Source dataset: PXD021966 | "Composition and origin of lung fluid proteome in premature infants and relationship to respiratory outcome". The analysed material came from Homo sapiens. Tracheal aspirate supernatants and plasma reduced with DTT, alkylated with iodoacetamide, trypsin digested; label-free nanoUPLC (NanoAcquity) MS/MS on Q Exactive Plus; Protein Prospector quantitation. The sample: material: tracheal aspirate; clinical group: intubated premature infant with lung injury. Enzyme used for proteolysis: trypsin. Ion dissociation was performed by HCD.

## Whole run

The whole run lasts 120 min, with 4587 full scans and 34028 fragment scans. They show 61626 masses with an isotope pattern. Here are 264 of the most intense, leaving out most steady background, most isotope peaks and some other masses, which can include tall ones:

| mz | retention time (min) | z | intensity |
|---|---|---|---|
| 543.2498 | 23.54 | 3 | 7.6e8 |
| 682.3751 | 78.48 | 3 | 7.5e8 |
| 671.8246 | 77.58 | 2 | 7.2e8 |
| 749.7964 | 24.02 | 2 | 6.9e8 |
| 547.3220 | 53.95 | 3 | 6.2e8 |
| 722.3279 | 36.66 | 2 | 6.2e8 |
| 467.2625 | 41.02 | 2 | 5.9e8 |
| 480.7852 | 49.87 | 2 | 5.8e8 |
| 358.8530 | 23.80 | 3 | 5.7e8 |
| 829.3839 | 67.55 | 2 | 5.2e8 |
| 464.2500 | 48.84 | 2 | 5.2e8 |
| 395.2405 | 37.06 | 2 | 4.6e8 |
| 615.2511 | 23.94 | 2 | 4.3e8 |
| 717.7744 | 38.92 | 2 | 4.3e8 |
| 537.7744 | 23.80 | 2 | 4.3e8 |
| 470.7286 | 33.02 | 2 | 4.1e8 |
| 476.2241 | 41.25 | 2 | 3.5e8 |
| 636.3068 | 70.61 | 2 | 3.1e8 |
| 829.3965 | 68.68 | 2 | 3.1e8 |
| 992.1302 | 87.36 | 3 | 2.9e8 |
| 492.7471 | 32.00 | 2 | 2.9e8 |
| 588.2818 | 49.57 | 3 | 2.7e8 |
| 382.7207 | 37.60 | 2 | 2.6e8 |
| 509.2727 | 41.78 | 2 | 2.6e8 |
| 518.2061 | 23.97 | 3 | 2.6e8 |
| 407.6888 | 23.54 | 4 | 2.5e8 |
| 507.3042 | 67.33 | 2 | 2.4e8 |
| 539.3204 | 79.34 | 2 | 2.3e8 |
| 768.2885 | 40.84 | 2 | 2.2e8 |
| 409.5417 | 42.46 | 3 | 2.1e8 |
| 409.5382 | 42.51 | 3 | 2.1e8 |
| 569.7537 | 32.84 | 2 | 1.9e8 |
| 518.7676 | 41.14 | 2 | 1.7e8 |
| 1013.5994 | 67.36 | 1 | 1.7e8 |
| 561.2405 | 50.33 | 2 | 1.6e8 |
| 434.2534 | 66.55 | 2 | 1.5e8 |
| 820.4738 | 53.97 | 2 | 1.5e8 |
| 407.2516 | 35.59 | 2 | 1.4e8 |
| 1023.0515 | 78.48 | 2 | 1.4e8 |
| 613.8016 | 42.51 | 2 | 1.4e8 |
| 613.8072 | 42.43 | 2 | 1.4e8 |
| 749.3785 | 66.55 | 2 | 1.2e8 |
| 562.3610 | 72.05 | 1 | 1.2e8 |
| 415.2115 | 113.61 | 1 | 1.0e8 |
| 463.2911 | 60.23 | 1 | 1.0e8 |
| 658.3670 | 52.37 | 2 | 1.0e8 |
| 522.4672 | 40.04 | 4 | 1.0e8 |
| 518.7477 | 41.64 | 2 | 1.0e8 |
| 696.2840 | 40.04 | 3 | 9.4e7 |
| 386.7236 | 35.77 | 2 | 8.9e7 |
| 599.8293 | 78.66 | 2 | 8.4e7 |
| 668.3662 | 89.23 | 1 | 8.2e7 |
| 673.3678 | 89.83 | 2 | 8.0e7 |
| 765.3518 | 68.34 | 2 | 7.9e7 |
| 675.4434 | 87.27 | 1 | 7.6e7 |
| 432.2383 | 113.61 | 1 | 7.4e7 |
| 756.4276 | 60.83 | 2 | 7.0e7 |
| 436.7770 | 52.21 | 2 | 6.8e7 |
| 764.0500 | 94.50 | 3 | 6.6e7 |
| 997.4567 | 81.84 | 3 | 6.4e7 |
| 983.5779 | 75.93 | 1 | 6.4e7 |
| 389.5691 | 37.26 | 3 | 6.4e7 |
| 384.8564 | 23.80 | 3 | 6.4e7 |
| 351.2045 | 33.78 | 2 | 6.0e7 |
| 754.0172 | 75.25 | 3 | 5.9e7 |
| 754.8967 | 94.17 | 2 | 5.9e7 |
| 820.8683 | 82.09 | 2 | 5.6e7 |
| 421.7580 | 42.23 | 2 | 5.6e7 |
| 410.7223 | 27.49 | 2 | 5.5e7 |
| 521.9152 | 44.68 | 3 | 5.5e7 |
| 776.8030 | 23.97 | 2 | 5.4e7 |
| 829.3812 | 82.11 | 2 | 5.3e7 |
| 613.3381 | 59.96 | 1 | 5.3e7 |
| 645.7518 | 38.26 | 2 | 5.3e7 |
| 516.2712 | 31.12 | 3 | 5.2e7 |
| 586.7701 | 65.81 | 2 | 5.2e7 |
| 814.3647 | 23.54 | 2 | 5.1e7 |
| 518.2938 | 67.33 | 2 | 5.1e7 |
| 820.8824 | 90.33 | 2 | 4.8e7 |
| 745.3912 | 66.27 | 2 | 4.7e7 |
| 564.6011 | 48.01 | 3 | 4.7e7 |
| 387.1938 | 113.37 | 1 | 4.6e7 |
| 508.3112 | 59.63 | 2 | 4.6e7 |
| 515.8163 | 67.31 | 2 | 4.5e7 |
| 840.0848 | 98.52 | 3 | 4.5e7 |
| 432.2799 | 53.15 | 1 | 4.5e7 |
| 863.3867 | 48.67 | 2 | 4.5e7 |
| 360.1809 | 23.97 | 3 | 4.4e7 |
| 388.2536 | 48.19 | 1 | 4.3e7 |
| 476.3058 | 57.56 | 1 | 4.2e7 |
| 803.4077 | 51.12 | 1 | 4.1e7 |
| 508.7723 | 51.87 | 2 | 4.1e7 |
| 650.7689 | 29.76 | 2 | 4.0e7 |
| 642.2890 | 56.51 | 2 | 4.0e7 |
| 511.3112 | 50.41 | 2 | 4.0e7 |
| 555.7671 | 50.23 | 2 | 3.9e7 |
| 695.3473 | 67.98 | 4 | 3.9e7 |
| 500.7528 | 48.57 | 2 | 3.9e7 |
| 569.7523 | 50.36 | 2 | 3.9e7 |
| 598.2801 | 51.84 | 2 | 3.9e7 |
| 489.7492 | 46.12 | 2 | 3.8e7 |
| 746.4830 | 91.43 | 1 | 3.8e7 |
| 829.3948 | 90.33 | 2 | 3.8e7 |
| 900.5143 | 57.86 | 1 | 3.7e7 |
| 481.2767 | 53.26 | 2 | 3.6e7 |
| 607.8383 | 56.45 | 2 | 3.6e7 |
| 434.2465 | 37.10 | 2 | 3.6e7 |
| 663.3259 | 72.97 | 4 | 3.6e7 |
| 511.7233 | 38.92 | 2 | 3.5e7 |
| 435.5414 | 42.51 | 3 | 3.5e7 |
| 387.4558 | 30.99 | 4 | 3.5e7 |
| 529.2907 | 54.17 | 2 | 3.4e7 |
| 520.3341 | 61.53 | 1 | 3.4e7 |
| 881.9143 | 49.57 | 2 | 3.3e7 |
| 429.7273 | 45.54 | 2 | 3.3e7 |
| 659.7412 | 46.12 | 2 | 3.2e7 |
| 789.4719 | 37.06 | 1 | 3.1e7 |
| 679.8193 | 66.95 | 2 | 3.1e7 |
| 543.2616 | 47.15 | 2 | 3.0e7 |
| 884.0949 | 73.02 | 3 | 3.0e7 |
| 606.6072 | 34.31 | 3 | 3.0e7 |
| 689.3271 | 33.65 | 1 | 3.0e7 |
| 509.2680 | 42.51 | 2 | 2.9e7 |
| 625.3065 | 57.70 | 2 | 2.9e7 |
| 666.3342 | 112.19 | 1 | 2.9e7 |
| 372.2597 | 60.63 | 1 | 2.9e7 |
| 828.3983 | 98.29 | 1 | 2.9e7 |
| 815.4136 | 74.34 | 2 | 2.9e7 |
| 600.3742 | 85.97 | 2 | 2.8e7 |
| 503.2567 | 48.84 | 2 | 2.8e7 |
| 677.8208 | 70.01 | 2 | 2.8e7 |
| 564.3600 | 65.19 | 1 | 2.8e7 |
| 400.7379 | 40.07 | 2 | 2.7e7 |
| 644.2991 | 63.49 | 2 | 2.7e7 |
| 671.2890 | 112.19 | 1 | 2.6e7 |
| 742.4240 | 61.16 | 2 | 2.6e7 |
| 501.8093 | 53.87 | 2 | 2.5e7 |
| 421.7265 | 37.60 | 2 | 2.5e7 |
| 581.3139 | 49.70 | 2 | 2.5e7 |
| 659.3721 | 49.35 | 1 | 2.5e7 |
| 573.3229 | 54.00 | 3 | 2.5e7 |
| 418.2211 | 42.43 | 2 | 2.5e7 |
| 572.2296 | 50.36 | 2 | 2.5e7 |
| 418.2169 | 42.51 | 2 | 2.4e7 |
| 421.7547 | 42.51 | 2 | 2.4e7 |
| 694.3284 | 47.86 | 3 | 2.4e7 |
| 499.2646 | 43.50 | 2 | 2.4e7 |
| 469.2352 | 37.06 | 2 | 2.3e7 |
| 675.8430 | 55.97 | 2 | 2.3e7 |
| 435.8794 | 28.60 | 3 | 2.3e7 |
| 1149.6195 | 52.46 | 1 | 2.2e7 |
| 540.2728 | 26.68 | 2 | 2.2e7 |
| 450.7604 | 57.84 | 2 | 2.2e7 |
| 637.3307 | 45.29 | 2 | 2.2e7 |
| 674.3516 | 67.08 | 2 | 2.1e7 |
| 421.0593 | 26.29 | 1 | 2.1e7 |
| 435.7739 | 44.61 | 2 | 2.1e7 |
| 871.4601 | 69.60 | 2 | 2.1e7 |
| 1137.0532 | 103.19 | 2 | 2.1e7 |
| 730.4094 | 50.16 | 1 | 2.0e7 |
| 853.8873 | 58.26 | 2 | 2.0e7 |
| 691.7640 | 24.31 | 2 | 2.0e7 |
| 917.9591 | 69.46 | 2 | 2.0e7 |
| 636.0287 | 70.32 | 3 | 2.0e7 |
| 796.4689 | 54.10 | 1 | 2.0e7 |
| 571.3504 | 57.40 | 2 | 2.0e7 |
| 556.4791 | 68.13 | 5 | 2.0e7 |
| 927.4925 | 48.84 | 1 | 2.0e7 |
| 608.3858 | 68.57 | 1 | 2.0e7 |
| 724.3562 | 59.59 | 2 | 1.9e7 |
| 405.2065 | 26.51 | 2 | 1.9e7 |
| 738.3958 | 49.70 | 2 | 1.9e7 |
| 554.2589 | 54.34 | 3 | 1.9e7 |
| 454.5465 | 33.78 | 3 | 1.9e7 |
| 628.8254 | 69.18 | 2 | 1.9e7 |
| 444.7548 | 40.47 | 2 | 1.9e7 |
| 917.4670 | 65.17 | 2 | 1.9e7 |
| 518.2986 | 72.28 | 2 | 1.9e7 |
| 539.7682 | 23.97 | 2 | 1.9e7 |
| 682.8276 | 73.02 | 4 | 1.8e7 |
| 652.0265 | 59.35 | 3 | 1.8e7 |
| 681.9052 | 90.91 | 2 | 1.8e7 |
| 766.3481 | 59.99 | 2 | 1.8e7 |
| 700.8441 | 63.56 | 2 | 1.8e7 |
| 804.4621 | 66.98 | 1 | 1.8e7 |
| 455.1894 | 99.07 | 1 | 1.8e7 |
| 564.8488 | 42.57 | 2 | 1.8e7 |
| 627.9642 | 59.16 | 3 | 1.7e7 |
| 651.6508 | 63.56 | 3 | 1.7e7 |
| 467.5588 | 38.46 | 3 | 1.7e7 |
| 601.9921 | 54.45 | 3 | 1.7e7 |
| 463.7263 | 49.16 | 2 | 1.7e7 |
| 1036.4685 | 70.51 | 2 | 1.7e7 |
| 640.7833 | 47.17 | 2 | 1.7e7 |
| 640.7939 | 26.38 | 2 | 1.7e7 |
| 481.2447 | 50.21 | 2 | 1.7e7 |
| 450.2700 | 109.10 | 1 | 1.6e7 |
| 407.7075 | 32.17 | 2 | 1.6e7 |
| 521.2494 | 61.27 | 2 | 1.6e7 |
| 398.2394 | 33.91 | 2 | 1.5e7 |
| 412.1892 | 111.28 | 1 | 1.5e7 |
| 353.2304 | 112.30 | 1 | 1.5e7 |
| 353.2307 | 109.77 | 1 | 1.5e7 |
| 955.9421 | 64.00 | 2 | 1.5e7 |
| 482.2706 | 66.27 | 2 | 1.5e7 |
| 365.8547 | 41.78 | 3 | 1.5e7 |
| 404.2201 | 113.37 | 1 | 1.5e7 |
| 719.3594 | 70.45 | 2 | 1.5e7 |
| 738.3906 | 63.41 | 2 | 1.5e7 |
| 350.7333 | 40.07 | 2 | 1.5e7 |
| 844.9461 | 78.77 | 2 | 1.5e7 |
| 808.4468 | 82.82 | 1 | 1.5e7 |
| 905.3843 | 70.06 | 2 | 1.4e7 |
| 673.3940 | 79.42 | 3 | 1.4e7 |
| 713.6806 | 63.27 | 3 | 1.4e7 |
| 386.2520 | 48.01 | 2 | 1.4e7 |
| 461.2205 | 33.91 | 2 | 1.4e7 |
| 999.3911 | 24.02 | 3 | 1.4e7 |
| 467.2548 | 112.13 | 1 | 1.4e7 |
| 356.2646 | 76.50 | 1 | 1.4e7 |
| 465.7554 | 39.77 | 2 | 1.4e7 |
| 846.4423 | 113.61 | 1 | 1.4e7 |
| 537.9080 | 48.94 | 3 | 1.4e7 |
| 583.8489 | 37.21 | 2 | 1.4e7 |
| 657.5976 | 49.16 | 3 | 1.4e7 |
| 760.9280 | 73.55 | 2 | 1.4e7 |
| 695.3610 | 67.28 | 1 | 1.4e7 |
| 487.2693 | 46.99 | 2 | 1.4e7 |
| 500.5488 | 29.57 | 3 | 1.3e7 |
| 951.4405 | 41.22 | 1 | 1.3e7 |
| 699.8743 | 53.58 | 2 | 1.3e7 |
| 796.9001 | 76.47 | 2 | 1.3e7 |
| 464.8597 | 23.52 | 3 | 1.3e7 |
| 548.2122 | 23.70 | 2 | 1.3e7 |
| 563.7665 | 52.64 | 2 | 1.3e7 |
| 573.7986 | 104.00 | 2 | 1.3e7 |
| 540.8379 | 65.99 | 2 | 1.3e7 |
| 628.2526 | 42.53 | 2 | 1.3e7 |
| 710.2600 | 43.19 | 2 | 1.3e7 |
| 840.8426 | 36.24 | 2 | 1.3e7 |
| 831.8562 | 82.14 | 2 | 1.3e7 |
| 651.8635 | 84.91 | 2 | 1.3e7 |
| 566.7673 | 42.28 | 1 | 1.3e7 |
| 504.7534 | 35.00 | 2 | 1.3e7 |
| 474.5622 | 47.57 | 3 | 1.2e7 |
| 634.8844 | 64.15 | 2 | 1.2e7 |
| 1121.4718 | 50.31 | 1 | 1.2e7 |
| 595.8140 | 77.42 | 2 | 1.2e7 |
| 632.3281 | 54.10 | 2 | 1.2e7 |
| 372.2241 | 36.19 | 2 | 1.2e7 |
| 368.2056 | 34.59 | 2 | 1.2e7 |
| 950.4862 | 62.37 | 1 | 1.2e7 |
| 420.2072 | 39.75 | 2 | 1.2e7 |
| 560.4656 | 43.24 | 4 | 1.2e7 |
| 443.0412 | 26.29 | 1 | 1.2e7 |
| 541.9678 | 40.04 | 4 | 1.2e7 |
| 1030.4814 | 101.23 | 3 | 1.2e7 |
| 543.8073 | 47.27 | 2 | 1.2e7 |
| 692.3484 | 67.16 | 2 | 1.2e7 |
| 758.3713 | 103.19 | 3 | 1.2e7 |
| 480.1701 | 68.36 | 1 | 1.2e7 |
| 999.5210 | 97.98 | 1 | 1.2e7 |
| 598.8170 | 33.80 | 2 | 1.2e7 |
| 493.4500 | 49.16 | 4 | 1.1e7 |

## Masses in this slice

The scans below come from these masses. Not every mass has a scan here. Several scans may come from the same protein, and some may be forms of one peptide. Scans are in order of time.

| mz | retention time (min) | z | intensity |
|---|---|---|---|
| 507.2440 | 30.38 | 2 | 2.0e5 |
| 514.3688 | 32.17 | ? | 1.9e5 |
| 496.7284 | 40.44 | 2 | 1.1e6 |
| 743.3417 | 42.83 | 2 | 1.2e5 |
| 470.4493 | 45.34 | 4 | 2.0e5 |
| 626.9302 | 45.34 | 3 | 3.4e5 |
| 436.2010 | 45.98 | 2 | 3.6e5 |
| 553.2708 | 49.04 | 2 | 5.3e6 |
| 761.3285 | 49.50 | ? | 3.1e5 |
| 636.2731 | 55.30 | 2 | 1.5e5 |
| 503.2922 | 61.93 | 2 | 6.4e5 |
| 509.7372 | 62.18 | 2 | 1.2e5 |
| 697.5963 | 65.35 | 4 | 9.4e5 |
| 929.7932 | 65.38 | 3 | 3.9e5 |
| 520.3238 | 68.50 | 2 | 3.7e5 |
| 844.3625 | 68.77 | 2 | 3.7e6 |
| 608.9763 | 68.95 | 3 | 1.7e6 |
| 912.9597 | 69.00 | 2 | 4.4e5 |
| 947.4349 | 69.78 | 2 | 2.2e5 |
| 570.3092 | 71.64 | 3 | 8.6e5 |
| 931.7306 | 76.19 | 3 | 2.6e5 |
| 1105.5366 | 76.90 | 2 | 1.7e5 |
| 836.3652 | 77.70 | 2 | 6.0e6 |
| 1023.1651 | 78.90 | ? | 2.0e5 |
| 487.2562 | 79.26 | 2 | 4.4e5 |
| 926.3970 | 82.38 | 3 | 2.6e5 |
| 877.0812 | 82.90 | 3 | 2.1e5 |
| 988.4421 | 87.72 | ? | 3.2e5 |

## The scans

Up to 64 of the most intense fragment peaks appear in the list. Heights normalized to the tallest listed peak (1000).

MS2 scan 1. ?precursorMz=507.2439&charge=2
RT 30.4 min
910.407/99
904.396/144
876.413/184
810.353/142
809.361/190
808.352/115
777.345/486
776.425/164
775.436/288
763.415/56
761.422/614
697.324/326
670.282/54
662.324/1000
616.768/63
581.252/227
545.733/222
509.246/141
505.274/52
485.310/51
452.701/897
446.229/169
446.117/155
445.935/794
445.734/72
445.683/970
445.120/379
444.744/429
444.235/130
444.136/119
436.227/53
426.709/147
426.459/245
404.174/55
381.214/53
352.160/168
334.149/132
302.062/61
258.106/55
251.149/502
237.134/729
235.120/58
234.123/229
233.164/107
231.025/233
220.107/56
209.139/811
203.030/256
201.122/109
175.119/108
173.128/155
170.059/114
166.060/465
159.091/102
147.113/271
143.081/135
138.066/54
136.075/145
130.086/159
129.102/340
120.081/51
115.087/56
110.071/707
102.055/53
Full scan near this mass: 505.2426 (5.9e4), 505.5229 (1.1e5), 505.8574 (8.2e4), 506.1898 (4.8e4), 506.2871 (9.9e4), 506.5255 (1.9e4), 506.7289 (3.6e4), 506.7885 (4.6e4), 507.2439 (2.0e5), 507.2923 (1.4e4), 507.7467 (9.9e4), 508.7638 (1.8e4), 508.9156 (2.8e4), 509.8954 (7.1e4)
Identified fragments:
y1 175.119
y3 436.227
y5 662.324
y6 777.345
y7 876.413
b2 237.134
b3 352.160
b3-18 334.149
a2 209.139
E immonium 102.055
H immonium 110.071
F immonium 120.081
Best match: HVDPENFR
Est. probability: 98%
Other possibilities: none

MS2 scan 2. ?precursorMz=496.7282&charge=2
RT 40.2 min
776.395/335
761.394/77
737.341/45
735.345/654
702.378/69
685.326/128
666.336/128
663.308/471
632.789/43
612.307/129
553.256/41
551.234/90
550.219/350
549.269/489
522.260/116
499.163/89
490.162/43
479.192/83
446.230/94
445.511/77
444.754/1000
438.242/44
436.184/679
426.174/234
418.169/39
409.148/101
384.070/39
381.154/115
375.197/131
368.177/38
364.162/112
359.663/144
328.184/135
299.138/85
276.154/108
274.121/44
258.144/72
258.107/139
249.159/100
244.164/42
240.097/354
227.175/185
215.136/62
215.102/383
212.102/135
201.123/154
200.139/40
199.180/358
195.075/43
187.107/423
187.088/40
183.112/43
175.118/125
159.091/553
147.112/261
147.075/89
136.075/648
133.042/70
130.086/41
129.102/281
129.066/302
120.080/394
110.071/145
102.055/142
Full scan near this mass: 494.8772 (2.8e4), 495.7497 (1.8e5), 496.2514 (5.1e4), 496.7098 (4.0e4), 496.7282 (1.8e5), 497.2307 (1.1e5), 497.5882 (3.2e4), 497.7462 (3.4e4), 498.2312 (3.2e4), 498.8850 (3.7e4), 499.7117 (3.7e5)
Identified fragments:
y1 147.112
y2 276.154
y3 436.184
y4 549.269
y5 735.345
y5(2+) 368.177
b2 258.107
y1-18 129.102
y1-17 130.086
y2-18 258.144
y3-18 418.169
y5-17(2+) 359.663
b2-18 240.097
b3-18 426.174
a1 102.055
C(cam) immonium 133.042
W immonium 159.091
Best match: EQWLC[Carbamidomethyl]EK
Est. probability: 99%
Other possibilities: none

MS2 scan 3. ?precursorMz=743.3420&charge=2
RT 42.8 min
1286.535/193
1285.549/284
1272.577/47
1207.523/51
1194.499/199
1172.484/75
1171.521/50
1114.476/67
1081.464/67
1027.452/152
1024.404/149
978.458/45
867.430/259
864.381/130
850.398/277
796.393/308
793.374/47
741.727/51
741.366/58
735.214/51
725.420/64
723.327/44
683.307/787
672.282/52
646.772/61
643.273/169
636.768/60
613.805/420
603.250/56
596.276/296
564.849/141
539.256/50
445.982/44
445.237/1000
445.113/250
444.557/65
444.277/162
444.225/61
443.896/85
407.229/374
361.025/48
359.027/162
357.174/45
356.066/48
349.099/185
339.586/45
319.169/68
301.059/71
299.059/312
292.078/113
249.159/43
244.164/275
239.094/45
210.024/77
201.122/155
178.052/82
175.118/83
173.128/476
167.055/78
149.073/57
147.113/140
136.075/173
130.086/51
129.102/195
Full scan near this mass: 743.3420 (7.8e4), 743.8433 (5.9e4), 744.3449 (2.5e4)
Identified fragments:
y1 175.118
y3 319.169
y5 539.256
y6 596.276
y7 683.307
y8 796.393
y9 867.430
y10 1027.452
y11 1114.476
y12 1171.521
y14 1285.549
y14(2+) 643.273
b2 201.122
y9-17 850.398
b8-18 672.282
a2 173.128
Y immonium 136.075
Best match: SIGGGSC[Carbamidomethyl]AISGGYGSR
Est. probability: 99%
Other possibilities: none

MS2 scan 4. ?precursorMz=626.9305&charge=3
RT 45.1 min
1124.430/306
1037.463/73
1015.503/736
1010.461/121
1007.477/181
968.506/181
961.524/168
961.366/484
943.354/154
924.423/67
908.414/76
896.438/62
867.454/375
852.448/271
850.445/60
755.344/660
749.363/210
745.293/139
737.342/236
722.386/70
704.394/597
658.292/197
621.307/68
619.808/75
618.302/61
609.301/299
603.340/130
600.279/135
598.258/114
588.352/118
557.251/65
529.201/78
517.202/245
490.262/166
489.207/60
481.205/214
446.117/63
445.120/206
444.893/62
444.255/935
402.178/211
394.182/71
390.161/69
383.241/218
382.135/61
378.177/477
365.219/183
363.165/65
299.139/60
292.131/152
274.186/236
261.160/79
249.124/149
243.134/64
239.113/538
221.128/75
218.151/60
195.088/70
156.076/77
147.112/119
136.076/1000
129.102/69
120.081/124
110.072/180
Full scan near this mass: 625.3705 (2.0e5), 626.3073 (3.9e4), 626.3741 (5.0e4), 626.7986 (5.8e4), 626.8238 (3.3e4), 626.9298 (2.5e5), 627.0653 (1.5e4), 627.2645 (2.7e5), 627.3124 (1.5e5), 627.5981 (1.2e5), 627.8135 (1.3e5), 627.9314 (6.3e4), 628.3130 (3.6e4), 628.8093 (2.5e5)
Identified fragments:
y1 156.076
y3 394.182
y5 658.292
y6 755.344
y6(2+) 378.177
b4 517.202
b6 745.293
b8 961.366
b9 1124.430
y2-18 239.113
b8-18 943.354
a4 489.207
internal-TYH 402.178
internal-PTYHT 600.279
H immonium 110.072
Y immonium 136.076
Best match: DTYHPMSEYPTYHTH
Est. probability: 99%
Other possibilities: none

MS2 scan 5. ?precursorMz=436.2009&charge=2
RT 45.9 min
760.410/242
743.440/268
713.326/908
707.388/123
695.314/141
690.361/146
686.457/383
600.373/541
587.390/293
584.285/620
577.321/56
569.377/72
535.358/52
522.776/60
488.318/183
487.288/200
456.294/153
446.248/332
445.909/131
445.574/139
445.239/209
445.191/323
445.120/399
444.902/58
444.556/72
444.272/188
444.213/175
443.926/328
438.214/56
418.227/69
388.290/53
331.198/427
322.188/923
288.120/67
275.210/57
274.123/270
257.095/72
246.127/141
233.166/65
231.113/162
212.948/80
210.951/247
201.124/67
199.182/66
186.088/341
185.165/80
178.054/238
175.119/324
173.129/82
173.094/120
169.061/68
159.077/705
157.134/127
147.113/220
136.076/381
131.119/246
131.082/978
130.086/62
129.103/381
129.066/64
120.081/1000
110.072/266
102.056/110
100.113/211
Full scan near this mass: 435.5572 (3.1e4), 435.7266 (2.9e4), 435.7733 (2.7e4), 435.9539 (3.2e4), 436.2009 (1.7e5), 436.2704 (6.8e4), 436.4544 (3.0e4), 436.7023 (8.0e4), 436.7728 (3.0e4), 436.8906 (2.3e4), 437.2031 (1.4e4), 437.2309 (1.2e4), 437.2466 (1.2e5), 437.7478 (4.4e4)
Identified fragments:
y1 175.119
y2 322.188
y4 584.285
y5 713.326
b2 159.077
b3 288.120
y5-18 695.314
a2 131.082
E immonium 102.056
F immonium 120.081
Best match: SAEFDFR
Est. probability: 80%
Other possibilities: something else (20%)

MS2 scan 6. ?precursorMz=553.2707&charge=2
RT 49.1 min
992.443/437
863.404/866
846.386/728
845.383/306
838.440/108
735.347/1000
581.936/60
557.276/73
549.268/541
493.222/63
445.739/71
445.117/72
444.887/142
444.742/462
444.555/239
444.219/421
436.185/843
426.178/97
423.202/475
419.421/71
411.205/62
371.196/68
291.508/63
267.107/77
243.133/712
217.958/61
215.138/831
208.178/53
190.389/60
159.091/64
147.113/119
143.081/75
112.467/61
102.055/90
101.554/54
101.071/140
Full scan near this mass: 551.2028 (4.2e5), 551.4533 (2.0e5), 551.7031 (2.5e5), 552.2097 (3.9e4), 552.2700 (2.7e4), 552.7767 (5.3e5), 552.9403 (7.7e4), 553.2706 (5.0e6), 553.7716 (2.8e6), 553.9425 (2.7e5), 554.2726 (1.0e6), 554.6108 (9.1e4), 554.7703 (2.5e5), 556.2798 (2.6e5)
Against scan 2, this peptide measures about 113.09 Da heavier. The peaks in common include that scan's y1, y3, y4 and y5. Shifted by that mass: that scan's b2 to 371.196 (b3 here).
Identified fragments:
y1 147.113
y3 436.185
y4 549.268
y5 735.347
y6 863.404
y7 992.443
b2 243.133
b3 371.196
b4 557.276
y6-17 846.386
y6-18(2+) 423.202
a2 215.138
Q immonium 101.071
E immonium 102.055
W immonium 159.091
Best match: LEQWLC[Carbamidomethyl]EK
Est. probability: 99%
Other possibilities: none

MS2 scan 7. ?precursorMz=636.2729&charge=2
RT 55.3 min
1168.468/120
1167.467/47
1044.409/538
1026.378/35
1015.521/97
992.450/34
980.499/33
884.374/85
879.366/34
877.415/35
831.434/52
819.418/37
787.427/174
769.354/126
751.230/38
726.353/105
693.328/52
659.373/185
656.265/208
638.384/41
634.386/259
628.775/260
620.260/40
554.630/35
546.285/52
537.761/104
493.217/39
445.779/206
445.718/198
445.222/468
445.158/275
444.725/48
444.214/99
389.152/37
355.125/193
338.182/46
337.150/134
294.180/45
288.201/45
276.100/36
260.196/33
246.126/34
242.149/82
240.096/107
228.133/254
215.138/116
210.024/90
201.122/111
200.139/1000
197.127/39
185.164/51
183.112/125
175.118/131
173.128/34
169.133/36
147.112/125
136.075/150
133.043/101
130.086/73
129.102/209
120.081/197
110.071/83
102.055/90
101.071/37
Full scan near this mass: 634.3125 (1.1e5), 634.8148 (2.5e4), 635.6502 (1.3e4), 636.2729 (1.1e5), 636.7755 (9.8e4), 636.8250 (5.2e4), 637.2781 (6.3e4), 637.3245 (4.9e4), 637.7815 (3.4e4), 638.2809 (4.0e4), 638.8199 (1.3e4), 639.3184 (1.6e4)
Identified fragments:
y2 294.180
y5 656.265
y6 769.354
y7 884.374
y8 1044.409
b2 228.133
a2 200.139
F immonium 120.081
C(cam) immonium 133.043
Best match: NIC[Carbamidomethyl]DISC[Carbamidomethyl]DKF
Est. probability: 99%
Other possibilities: none

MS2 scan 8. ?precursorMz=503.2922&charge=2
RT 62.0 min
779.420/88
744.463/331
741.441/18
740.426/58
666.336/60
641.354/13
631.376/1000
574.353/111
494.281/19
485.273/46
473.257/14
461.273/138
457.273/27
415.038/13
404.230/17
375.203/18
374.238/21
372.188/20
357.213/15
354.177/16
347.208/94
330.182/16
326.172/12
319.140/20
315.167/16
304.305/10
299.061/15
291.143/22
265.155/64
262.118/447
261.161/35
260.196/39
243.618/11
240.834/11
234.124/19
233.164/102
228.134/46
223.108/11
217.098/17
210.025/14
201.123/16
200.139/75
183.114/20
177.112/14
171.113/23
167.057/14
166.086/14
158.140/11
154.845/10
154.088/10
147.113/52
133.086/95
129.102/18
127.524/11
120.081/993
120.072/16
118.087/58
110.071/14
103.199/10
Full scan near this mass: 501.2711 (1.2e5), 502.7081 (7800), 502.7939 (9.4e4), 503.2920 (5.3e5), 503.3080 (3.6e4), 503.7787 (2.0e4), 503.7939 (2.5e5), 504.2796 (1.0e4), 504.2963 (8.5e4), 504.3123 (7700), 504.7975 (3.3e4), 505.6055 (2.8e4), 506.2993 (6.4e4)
Identified fragments:
y1 147.113
y2 260.196
y3 374.238
y4 461.273
y5 574.353
y6 631.376
y7 744.463
b3 262.118
b4 375.203
y1-18 129.102
y3-17 357.213
a3 234.124
a4 347.208
precursor-18(2+) 494.281
internal-LG 171.113
internal-LS-18 183.114
internal-NI-28 200.139
internal-LS 201.123
internal-NI 228.134
internal-FL-28 233.164
internal-FL 261.161
internal-LSN 315.167
internal-GLSN 372.188
F immonium 120.081
Best match: GGFLGLSNIK
Est. probability: 99%
Other possibilities: none

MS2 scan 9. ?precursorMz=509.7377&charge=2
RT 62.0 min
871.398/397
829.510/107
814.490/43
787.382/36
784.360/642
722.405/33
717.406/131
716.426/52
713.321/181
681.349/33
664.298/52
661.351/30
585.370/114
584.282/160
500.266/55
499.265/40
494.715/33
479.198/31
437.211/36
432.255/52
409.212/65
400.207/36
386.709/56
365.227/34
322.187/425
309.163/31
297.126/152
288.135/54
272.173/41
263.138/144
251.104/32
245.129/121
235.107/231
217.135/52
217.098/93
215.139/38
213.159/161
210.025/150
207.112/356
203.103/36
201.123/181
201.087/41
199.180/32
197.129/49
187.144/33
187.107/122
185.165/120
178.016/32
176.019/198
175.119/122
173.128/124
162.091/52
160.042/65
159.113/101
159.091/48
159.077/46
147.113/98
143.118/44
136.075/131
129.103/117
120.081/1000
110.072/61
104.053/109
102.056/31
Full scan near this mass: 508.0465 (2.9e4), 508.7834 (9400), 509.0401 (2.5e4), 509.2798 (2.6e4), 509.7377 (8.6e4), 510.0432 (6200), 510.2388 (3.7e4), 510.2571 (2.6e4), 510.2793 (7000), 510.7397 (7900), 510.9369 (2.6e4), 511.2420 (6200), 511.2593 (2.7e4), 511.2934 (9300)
Identified fragments:
y1 175.119
y2 322.187
y3 437.211
y4 584.282
y5 713.321
y6 784.360
y7 871.398
b2 235.107
b2-18 217.098
b3-18 288.135
a2 207.112
internal-SA 159.077
internal-AE 201.087
E immonium 102.056
F immonium 120.081
Best match: FSAEFDFR
Est. probability: 99%
Other possibilities: none

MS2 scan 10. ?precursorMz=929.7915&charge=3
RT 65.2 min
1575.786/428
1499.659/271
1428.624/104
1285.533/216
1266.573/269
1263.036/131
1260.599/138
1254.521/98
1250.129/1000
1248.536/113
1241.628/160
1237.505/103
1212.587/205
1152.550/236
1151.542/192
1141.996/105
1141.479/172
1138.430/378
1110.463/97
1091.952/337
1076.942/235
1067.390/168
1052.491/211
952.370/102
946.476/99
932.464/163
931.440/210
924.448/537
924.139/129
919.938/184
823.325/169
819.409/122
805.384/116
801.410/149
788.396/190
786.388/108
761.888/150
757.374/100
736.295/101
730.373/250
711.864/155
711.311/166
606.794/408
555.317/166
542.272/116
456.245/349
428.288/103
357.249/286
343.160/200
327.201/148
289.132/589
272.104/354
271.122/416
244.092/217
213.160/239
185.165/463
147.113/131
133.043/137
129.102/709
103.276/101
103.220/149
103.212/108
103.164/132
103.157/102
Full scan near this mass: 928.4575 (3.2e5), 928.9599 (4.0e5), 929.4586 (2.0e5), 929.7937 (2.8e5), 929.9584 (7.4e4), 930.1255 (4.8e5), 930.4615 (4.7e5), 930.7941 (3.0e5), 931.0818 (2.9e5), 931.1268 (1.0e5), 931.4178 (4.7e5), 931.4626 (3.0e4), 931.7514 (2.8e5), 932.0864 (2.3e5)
Identified fragments:
y1 147.113
y5 711.311
y8 1052.491
y9 1151.542
y10 1266.573
y13 1575.786
y13(2+) 788.396
y21(2+) 1250.129
b2 289.132
b8 946.476
b9(2+) 542.272
b10 1212.587
b10(2+) 606.794
b12(2+) 711.864
b16(2+) 932.464
y1-18 129.102
y21-17(2+) 1241.628
b2-18 271.122
b2-17 272.104
a1 133.043
internal-DVQ 343.160
y9 isotope 1152.550
Best match: C[Carbamidomethyl]KPVNTFVHEPLVDVQNVC[Carbamidomethyl]FQEK
Est. probability: 99%
Other possibilities: none

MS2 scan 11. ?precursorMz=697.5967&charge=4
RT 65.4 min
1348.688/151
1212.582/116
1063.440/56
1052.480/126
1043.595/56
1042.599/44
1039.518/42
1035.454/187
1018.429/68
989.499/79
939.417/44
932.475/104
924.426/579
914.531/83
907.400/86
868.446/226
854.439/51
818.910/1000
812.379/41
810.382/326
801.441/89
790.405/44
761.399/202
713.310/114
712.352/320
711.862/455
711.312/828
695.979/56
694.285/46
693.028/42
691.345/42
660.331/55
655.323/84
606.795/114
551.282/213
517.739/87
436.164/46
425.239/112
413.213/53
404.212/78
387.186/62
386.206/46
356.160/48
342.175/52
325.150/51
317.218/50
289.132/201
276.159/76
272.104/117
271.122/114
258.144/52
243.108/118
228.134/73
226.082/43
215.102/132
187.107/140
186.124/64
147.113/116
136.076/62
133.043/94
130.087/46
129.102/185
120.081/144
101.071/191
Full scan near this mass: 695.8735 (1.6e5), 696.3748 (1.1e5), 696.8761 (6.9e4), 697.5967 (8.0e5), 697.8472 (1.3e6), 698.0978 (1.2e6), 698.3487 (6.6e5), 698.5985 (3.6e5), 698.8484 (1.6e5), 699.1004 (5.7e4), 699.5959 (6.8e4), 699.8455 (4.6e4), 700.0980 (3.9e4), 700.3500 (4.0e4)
The same neutral mass as scan 10, at another charge and at about the same time. The peaks in common include scan 10's b2, b10, b10(2+), b12(2+), b16(2+), y1, y5 and y8.
Identified fragments:
y1 147.113
y2 276.159
y3 404.212
y4 551.282
y5 711.312
y5(2+) 356.160
y6 810.382
y7 924.426
y8 1052.480
b2 289.132
b10 1212.582
b10(2+) 606.795
b11(2+) 655.323
b12(2+) 711.862
b13(2+) 761.399
b14(2+) 818.910
b15(2+) 868.446
b16(2+) 932.475
b17(2+) 989.499
b18(3+) 693.028
y1-18 129.102
y1-17 130.087
y2-18 258.144
y3-18 386.206
y3-17 387.186
y5-17 694.285
y7-17 907.400
y8-17 1035.454
y8-18(2+) 517.739
b2-18 271.122
b2-17 272.104
a1 133.043
internal-VD-28 187.107
internal-VD 215.102
internal-VQ 228.134
internal-QN 243.108
internal-VQN 342.175
internal-PLVD 425.239
internal-C[Carbamidomethyl]FQ 436.164
Q immonium 101.071
F immonium 120.081
Best match: C[Carbamidomethyl]KPVNTFVHEPLVDVQNVC[Carbamidomethyl]FQEK
Est. probability: 98%
Other possibilities: none

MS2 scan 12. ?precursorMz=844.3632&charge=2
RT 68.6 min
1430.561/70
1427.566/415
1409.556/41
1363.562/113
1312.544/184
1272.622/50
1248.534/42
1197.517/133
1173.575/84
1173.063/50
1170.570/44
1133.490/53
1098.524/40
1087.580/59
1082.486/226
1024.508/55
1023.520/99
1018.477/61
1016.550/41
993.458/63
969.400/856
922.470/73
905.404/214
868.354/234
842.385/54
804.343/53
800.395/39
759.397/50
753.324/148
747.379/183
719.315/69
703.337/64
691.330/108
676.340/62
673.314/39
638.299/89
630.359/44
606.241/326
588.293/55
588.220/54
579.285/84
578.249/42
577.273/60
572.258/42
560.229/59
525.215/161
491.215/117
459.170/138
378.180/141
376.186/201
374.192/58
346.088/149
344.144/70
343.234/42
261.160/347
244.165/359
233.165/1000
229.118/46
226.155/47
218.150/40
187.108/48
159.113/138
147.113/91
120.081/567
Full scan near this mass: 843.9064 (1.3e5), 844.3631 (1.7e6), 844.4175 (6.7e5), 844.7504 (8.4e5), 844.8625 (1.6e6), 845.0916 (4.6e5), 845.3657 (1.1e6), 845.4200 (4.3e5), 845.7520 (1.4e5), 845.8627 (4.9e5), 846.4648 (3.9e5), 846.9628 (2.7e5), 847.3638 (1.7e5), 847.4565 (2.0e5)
Identified fragments:
y1 147.113
y2 218.150
y3 378.180
y4 525.215
y5 638.299
y6 753.324
y7 868.354
y8 969.400
y9 1082.486
y10 1197.517
y11 1312.544
y12 1427.566
b2 261.160
b3 376.186
b4 491.215
b5 606.241
y8-64 905.404
y11-64 1248.534
y12-64 1363.562
y12-18 1409.556
a2 233.165
a5 578.249
internal-LD 229.118
internal-LDD 344.144
internal-DDD 346.088
internal-LDDD 459.170
F immonium 120.081
Best match: FLDDDITDDIM[Oxidation]C[Carbamidomethyl]AK
Est. probability: 99%
Other possibilities: none
Probable co-eluting peptide: SVPPSASHVAPTETFTYEWTVPK, 3+, precursor 844.42. Ions: b2 187.108, y2 244.165, y3 343.234, y5 630.359, y6 759.397, y7 922.470, y8 1023.520

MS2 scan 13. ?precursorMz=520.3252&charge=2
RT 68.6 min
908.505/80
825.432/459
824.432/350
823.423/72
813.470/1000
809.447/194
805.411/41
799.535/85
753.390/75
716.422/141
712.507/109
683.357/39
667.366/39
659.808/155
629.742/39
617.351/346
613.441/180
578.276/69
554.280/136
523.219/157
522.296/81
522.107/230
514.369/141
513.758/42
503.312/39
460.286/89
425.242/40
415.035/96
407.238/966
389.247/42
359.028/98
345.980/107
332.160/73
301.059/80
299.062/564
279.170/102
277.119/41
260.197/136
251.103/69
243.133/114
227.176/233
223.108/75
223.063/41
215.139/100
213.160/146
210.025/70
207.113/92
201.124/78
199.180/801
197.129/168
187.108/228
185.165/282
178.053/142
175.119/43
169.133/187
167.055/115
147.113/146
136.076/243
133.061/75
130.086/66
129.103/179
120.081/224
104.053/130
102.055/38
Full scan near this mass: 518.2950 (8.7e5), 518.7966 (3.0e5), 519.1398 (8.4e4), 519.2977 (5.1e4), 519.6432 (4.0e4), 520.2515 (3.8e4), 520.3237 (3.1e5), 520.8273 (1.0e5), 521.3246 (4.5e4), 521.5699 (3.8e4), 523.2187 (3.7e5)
Identified fragments:
y1 147.113
y2 260.197
y5 617.351
y6 716.422
y7 813.470
y7(2+) 407.238
b2 227.176
y1-18 129.103
y1-17 130.086
a2 199.180
internal-PVLD 425.242
internal-PVLDE 554.280
internal-PVLDEI 667.366
E immonium 102.055
Best match: IIPVLDEIK
Est. probability: 99%
Other possibilities: none

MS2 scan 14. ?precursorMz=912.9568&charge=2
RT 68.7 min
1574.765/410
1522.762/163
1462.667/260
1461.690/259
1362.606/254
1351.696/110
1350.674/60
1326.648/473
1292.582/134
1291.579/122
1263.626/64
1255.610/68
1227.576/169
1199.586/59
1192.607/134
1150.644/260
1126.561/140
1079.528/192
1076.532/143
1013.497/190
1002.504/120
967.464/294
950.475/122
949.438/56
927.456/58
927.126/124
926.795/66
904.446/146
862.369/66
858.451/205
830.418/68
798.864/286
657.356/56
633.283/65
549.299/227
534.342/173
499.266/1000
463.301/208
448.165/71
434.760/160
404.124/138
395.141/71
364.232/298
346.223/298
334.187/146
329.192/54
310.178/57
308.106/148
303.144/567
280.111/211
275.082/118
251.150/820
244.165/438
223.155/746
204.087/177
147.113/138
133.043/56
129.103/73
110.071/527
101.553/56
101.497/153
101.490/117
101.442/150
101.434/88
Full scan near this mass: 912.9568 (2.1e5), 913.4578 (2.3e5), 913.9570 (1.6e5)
Identified fragments:
y2 303.144
y4 499.266
y7 858.451
y9 1002.504
y11 1291.579
y12 1362.606
y13 1461.690
y14 1574.765
b2 251.150
b3 364.232
b4 463.301
b5 534.342
b9 967.464
b11 1227.576
b12 1326.648
b14 1522.762
b15(2+) 830.418
b3-18 346.223
a2 223.155
a11 1199.586
precursor-17(2+) 904.446
internal-PVH 334.187
H immonium 110.071
C(cam) immonium 133.043
y11 isotope 1292.582
Best match: HIIVAC[Carbamidomethyl]EGSPYVPVHF
Est. probability: 99%
Other possibilities: none

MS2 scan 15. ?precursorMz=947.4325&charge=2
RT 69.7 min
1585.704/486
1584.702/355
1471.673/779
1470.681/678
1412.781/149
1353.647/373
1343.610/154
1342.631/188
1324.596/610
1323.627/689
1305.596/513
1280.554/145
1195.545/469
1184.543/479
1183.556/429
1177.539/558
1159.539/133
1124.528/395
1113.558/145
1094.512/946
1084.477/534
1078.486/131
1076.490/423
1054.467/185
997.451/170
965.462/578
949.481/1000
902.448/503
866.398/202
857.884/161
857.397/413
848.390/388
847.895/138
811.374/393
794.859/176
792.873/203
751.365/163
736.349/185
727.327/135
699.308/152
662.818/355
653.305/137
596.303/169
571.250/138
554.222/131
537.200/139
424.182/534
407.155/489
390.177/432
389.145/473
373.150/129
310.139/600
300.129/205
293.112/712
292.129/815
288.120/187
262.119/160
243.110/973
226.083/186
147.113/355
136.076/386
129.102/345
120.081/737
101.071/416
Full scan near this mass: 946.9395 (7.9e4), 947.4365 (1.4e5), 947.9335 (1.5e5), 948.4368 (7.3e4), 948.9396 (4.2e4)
Identified fragments:
y2 310.139
y3 424.182
y4 571.250
y5 699.308
y10 1280.554
b3 288.120
b7 751.365
b8 866.398
b9 965.462
b10 1094.512
b11 1195.545
b12 1323.627
b13 1470.681
b14(2+) 792.873
y2-18 292.129
y2-17 293.112
y3-17 407.155
y4-17 554.222
b6-18 596.303
b8-18 848.390
b10-18 1076.490
b11-18 1177.539
b12-18 1305.596
b12-18(2+) 653.305
b13-17(2+) 727.327
b15-18(2+) 847.895
internal-NQ 243.110
internal-FN 262.119
internal-QFN 390.177
Q immonium 101.071
F immonium 120.081
Y immonium 136.076
b13 isotope 1471.673
Best match: EGTINVHDVETQFNQY
Est. probability: 99%
Other possibilities: none

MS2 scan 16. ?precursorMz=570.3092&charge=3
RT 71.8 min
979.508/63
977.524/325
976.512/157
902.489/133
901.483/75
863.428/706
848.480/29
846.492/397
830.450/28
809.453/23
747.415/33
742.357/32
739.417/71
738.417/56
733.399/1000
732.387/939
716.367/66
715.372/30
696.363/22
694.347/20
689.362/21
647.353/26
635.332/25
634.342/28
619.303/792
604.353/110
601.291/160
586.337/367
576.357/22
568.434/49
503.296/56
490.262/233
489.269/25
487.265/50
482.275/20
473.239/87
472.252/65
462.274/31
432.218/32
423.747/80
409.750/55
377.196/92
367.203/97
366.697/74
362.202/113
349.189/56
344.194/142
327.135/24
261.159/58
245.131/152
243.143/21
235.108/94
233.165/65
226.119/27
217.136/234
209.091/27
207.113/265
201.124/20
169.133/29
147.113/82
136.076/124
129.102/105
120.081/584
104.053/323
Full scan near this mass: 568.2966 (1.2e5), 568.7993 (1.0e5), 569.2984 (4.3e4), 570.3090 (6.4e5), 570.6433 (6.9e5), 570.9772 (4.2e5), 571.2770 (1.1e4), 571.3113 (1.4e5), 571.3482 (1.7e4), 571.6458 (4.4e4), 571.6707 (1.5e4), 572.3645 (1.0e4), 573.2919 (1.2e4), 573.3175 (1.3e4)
Identified fragments:
y1 147.113
y7 733.399
y7(2+) 367.203
y8 846.492
y8(2+) 423.747
b7 863.428
b8 976.512
b12(2+) 696.363
y1-18 129.102
y7-17 716.367
M immonium 104.053
Y immonium 136.076
Best match: VLSYVDWIKGVMNGK
Est. probability: 80%
Other possibilities: something else (20%)

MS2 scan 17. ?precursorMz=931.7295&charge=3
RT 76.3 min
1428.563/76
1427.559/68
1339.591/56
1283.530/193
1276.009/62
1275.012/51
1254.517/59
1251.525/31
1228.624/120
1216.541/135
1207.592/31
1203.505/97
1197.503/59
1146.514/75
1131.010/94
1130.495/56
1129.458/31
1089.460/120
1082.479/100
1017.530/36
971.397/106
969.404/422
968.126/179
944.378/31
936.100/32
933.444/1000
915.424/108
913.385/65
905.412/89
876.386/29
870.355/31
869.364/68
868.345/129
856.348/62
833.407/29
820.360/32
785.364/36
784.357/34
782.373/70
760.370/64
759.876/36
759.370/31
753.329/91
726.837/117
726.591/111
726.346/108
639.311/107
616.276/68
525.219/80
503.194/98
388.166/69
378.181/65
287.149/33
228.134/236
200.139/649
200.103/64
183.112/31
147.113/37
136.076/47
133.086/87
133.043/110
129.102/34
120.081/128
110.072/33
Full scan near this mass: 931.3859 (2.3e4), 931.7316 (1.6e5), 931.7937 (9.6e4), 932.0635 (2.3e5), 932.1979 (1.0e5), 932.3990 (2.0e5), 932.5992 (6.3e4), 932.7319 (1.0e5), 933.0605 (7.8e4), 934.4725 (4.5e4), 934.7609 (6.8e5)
Compared with scan 12, this peptide measures about 1105.45 Da heavier. The peaks in common include scan 12's y3, y4, y6, y7, y8, y9, y10 and y12.
Identified fragments:
y1 147.113
y3 378.181
y4 525.219
y6 753.329
y7 868.345
y8 969.404
y9 1082.479
y10 1197.503
y12 1427.559
y18(2+) 1089.460
y20(2+) 1203.505
y21(2+) 1283.530
b2 228.134
b3 388.166
b4 503.194
b5 616.276
b14(2+) 856.348
y1-18 129.102
y21-64(2+) 1251.525
y21-17(2+) 1275.012
a2 200.139
F immonium 120.081
C(cam) immonium 133.043
y12 isotope 1428.563
Best match: NIC[Carbamidomethyl]DISC[Carbamidomethyl]DKFLDDDITDDIM[Oxidation]C[Carbamidomethyl]AK
Est. probability: 99%
Other possibilities: none

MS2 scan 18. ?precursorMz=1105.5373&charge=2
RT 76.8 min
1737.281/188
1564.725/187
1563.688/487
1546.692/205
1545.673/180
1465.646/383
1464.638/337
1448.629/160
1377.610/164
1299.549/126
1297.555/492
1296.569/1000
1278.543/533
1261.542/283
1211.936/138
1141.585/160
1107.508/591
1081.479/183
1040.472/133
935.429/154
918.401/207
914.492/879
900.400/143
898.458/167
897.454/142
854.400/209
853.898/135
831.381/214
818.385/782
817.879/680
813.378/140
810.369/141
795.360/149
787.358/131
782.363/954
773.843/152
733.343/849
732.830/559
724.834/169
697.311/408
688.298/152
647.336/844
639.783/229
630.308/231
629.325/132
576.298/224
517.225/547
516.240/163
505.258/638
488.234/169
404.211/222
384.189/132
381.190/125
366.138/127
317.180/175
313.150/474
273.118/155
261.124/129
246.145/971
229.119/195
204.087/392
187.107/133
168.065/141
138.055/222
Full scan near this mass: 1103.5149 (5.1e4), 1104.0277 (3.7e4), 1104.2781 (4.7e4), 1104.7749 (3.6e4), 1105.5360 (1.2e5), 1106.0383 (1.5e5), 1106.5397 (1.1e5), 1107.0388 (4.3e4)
Identified fragments:
y2 246.145
y3 317.180
y4 404.211
y5 505.258
y6 576.298
y7 647.336
y10 914.492
b2 187.107
b10 831.381
b11 918.401
b12 1081.479
b14 1296.569
b16 1464.638
y2-17 229.119
y5-17 488.234
y7-18 629.325
y7-17 630.308
y10-17 897.454
b10-18 813.378
b11-18 900.400
b14-18 1278.543
b17-17 1546.692
internal-SAN 273.118
internal-TNP 313.150
internal-TNPA 384.189
b16 isotope 1465.646
Best match: VSAGN[Deamidated]GGSSLSYTNPAVAATSANL
Est. probability: 85%
Other possibilities: something else (15%)

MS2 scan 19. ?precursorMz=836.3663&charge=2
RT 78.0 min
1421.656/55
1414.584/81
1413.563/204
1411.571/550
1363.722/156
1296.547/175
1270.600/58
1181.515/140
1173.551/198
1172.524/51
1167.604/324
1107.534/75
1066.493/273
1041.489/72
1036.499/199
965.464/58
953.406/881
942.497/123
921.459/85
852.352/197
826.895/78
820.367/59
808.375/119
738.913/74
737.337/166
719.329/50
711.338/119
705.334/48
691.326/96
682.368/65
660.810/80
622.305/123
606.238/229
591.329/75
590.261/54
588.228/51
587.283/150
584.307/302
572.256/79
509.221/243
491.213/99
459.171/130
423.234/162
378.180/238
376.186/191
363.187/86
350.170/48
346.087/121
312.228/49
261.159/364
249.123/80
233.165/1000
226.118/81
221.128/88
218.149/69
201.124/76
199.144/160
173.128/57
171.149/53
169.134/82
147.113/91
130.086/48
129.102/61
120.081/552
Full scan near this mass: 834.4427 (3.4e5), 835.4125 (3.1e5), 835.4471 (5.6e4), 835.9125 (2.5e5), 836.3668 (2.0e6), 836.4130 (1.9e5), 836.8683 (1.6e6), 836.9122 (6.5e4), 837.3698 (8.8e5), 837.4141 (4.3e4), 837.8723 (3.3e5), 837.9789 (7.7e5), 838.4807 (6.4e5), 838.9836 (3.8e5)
Against scan 12, this peptide measures about 15.99 Da lighter. Shared peaks include that scan's b2, b3, b4, b5, y1, y2 and y3. Shifted by that mass: scan 12's y4 to 509.221, y5 to 622.305, y6 to 737.337, y7 to 852.352, y8 to 953.406.
Identified fragments:
y1 147.113
y2 218.149
y3 378.180
y4 509.221
y5 622.305
y6 737.337
y7 852.352
y8 953.406
y9 1066.493
y10 1181.515
y11 1296.547
y12 1411.571
b2 261.159
b3 376.186
b4 491.213
b5 606.238
b6 719.329
b7 820.367
y1-18 129.102
y1-17 130.086
y2-17 201.124
b5-18 588.228
a2 233.165
a6 691.326
internal-DDD 346.087
internal-LDDD 459.171
F immonium 120.081
Best match: FLDDDITDDIMC[Carbamidomethyl]AK
Est. probability: 99%
Other possibilities: none

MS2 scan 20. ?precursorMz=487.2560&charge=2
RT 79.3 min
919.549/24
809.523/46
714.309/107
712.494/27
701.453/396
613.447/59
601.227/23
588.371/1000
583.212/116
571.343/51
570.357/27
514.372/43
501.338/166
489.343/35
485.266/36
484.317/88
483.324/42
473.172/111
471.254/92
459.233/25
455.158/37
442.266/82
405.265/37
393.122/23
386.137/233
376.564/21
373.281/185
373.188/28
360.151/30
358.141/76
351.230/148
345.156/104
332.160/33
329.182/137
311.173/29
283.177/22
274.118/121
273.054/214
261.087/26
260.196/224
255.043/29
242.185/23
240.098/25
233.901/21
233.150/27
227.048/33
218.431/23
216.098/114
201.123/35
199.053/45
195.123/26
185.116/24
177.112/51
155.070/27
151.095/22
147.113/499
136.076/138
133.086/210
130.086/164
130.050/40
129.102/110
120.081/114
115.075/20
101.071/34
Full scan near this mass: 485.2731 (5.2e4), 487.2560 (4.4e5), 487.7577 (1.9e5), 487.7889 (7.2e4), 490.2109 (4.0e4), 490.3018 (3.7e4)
Identified fragments:
y1 147.113
y2 260.196
y3 373.281
y4 501.338
y5 588.371
y6 701.453
y6(2+) 351.230
b2 273.054
b3 386.137
b4 473.172
b5 601.227
b6 714.309
y1-18 129.102
y1-17 130.086
y2-18 242.185
y4-18 483.324
y4-17 484.317
y5-18 570.357
y5-17 571.343
b2-18 255.043
b4-18 455.158
b5-18 583.212
a3 358.141
internal-LS 201.123
internal-SQ 216.098
internal-LSQ-18 311.173
internal-LSQ 329.182
internal-LSQL 442.266
Q immonium 101.071
Best match: C[Pyro-carbamidomethyl]ELSQLLK
Est. probability: 75%
Other possibilities: something else (25%)

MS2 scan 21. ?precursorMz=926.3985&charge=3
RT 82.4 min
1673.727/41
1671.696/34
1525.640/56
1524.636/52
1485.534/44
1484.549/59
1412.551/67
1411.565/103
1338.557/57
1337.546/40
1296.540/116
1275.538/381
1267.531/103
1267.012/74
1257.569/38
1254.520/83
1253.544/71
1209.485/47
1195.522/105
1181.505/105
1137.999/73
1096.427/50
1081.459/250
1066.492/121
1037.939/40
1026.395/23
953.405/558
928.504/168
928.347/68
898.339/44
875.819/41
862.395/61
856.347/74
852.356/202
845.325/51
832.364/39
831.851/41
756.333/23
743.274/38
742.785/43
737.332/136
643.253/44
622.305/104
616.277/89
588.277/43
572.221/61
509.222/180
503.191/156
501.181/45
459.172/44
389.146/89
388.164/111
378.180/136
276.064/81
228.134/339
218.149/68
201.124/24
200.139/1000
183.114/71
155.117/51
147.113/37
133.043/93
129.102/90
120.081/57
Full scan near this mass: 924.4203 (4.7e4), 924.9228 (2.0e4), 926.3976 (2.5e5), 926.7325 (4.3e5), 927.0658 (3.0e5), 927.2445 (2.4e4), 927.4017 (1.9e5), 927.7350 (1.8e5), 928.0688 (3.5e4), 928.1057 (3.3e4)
Compared with scan 17, the neutral mass is about 15.99 Da lighter. The peaks in common include scan 17's b2, b3, b4, b5, b14(2+), y1 and y3. Moved by the same mass: that scan's y4 to 509.222, y6 to 737.332, y7 to 852.356, y8 to 953.405, y9 to 1066.492.
Identified fragments:
y1 147.113
y2 218.149
y3 378.180
y4 509.222
y5 622.305
y6 737.332
y7 852.356
y8 953.405
y9 1066.492
y10 1181.505
y11 1296.540
y12 1411.565
y13 1524.636
y17(2+) 1037.939
y18(2+) 1081.459
y19(2+) 1137.999
y20(2+) 1195.522
y21(2+) 1275.538
b2 228.134
b3 388.164
b4 503.191
b5 616.277
b10 1253.544
b14(2+) 856.347
y1-18 129.102
y2-17 201.124
y21-17(2+) 1267.012
b7-18 845.325
a2 200.139
a5 588.277
internal-C[Carbamidomethyl]D 276.064
internal-IC[Carbamidomethyl]D 389.146
internal-LDDD 459.172
F immonium 120.081
C(cam) immonium 133.043
y13 isotope 1525.640
Best match: NIC[Carbamidomethyl]DISC[Carbamidomethyl]DKFLDDDITDDIMC[Carbamidomethyl]AK
Est. probability: 99%
Other possibilities: none

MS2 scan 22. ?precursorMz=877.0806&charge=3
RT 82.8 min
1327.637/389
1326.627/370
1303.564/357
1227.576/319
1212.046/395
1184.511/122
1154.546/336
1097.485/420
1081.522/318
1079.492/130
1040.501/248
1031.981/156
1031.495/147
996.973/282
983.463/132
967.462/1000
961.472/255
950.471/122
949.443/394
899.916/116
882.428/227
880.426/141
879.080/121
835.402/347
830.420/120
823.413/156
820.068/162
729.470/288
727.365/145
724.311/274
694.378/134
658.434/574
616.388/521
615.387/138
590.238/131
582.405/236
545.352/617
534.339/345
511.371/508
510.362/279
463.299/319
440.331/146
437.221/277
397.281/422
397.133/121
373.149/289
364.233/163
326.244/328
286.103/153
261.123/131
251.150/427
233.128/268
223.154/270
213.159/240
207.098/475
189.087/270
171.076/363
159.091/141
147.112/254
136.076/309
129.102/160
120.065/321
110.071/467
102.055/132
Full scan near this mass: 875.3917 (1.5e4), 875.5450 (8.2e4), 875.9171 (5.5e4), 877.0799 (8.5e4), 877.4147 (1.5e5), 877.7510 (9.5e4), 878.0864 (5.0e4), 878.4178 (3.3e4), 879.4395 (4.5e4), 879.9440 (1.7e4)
Compared with scan 14, the neutral mass is about 804.32 Da heavier. Shared peaks include scan 14's b2, b3, b4, b5, b9, b11, b12 and b15(2+). Moved by the same mass: scan 14's y4 to 1303.564 (y12 here).
Identified fragments:
y1 120.065
y2 207.098
y12 1303.564
b2 251.150
b3 364.233
b4 463.299
b5 534.339
b6 694.378
b7 823.413
b8 880.426
b9 967.462
b11 1227.576
b12 1326.627
b15(2+) 830.420
b17(2+) 961.472
b18(2+) 996.973
b19(2+) 1040.501
b21(2+) 1154.546
y1-18 102.055
y2-18 189.087
b9-18 949.443
b19-18(2+) 1031.495
a2 223.154
internal-IV 213.159
internal-PY-28 233.128
internal-PY 261.123
internal-IIV 326.244
internal-IIVA 397.281
H immonium 110.071
Y immonium 136.076
b12 isotope 1327.637
Best match: HIIVAC[Carbamidomethyl]EGSPYVPVHFDASVEDST
Est. probability: 99%
Other possibilities: none

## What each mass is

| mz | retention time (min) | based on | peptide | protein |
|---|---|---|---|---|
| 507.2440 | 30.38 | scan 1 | HVDPENFR | HBB (or a close relative) |
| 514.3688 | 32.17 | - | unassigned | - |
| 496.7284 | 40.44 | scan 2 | EQWLC[Carbamidomethyl]EK | LALBA |
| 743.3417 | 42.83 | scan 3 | SIGGGSC[Carbamidomethyl]AISGGYGSR | KRT6B (or a close relative), a contaminant |
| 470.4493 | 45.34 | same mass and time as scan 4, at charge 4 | DTYHPMSEYPTYHTH | MUC1 |
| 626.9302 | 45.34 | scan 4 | DTYHPMSEYPTYHTH | MUC1 |
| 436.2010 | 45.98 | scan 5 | SAEFDFR (uncertain) | PROS1, if the peptide is right |
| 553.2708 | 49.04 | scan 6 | LEQWLC[Carbamidomethyl]EK | LALBA |
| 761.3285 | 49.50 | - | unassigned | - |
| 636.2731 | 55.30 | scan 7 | NIC[Carbamidomethyl]DISC[Carbamidomethyl]DKF | LALBA |
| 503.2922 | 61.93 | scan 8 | GGFLGLSNIK | MUC1 |
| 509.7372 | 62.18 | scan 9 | FSAEFDFR | PROS1 |
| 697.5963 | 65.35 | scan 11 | C[Carbamidomethyl]KPVNTFVHEPLVDVQNVC[Carbamidomethyl]FQEK | RNASE1 |
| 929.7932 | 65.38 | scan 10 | C[Carbamidomethyl]KPVNTFVHEPLVDVQNVC[Carbamidomethyl]FQEK | RNASE1 |
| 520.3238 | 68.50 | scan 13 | IIPVLDEIK | PROM1 |
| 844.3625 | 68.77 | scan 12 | FLDDDITDDIM[Oxidation]C[Carbamidomethyl]AK | LALBA |
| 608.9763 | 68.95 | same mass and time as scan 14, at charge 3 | HIIVAC[Carbamidomethyl]EGSPYVPVHF | RNASE1 |
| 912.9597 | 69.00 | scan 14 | HIIVAC[Carbamidomethyl]EGSPYVPVHF | RNASE1 |
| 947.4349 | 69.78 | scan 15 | EGTINVHDVETQFNQY | MUC1 |
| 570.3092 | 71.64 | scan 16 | VLSYVDWIKGVMNGK (uncertain) | C1RL, if the peptide is right |
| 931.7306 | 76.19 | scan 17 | NIC[Carbamidomethyl]DISC[Carbamidomethyl]DKFLDDDITDDIM[Oxidation]C[Carbamidomethyl]AK | LALBA |
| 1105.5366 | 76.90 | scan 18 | VSAGN[Deamidated]GGSSLSYTNPAVAATSANL | MUC1 |
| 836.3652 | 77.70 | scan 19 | FLDDDITDDIMC[Carbamidomethyl]AK | LALBA |
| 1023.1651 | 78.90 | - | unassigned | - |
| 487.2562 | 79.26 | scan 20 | C[Pyro-carbamidomethyl]ELSQLLK (uncertain) | LALBA, if the peptide is right |
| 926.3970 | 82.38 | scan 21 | NIC[Carbamidomethyl]DISC[Carbamidomethyl]DKFLDDDITDDIMC[Carbamidomethyl]AK | LALBA |
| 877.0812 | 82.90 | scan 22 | HIIVAC[Carbamidomethyl]EGSPYVPVHFDASVEDST | RNASE1 |
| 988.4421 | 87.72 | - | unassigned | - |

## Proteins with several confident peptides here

- Scans 2, 6, 7, 12, 17, 19 and 21: 5 peptides of Alpha-lactalbumin (LALBA, P00709). These scans cover residues 90-112 and 134-141 of its 142 residues. Scan 20 may belong here too.
- Scans 4, 8, 15 and 18: 4 peptides of Mucin-1 (MUC1, P15941). These scans cover residues 1084-1093, 1109-1124, 1201-1215 and 1232-1255 of its 1255 residues.
- Scans 10, 11, 14 and 22: 3 peptides of Ribonuclease pancreatic (RNASE1, P07998). These scans cover residues 68-90 and 133-156 of its 156 residues.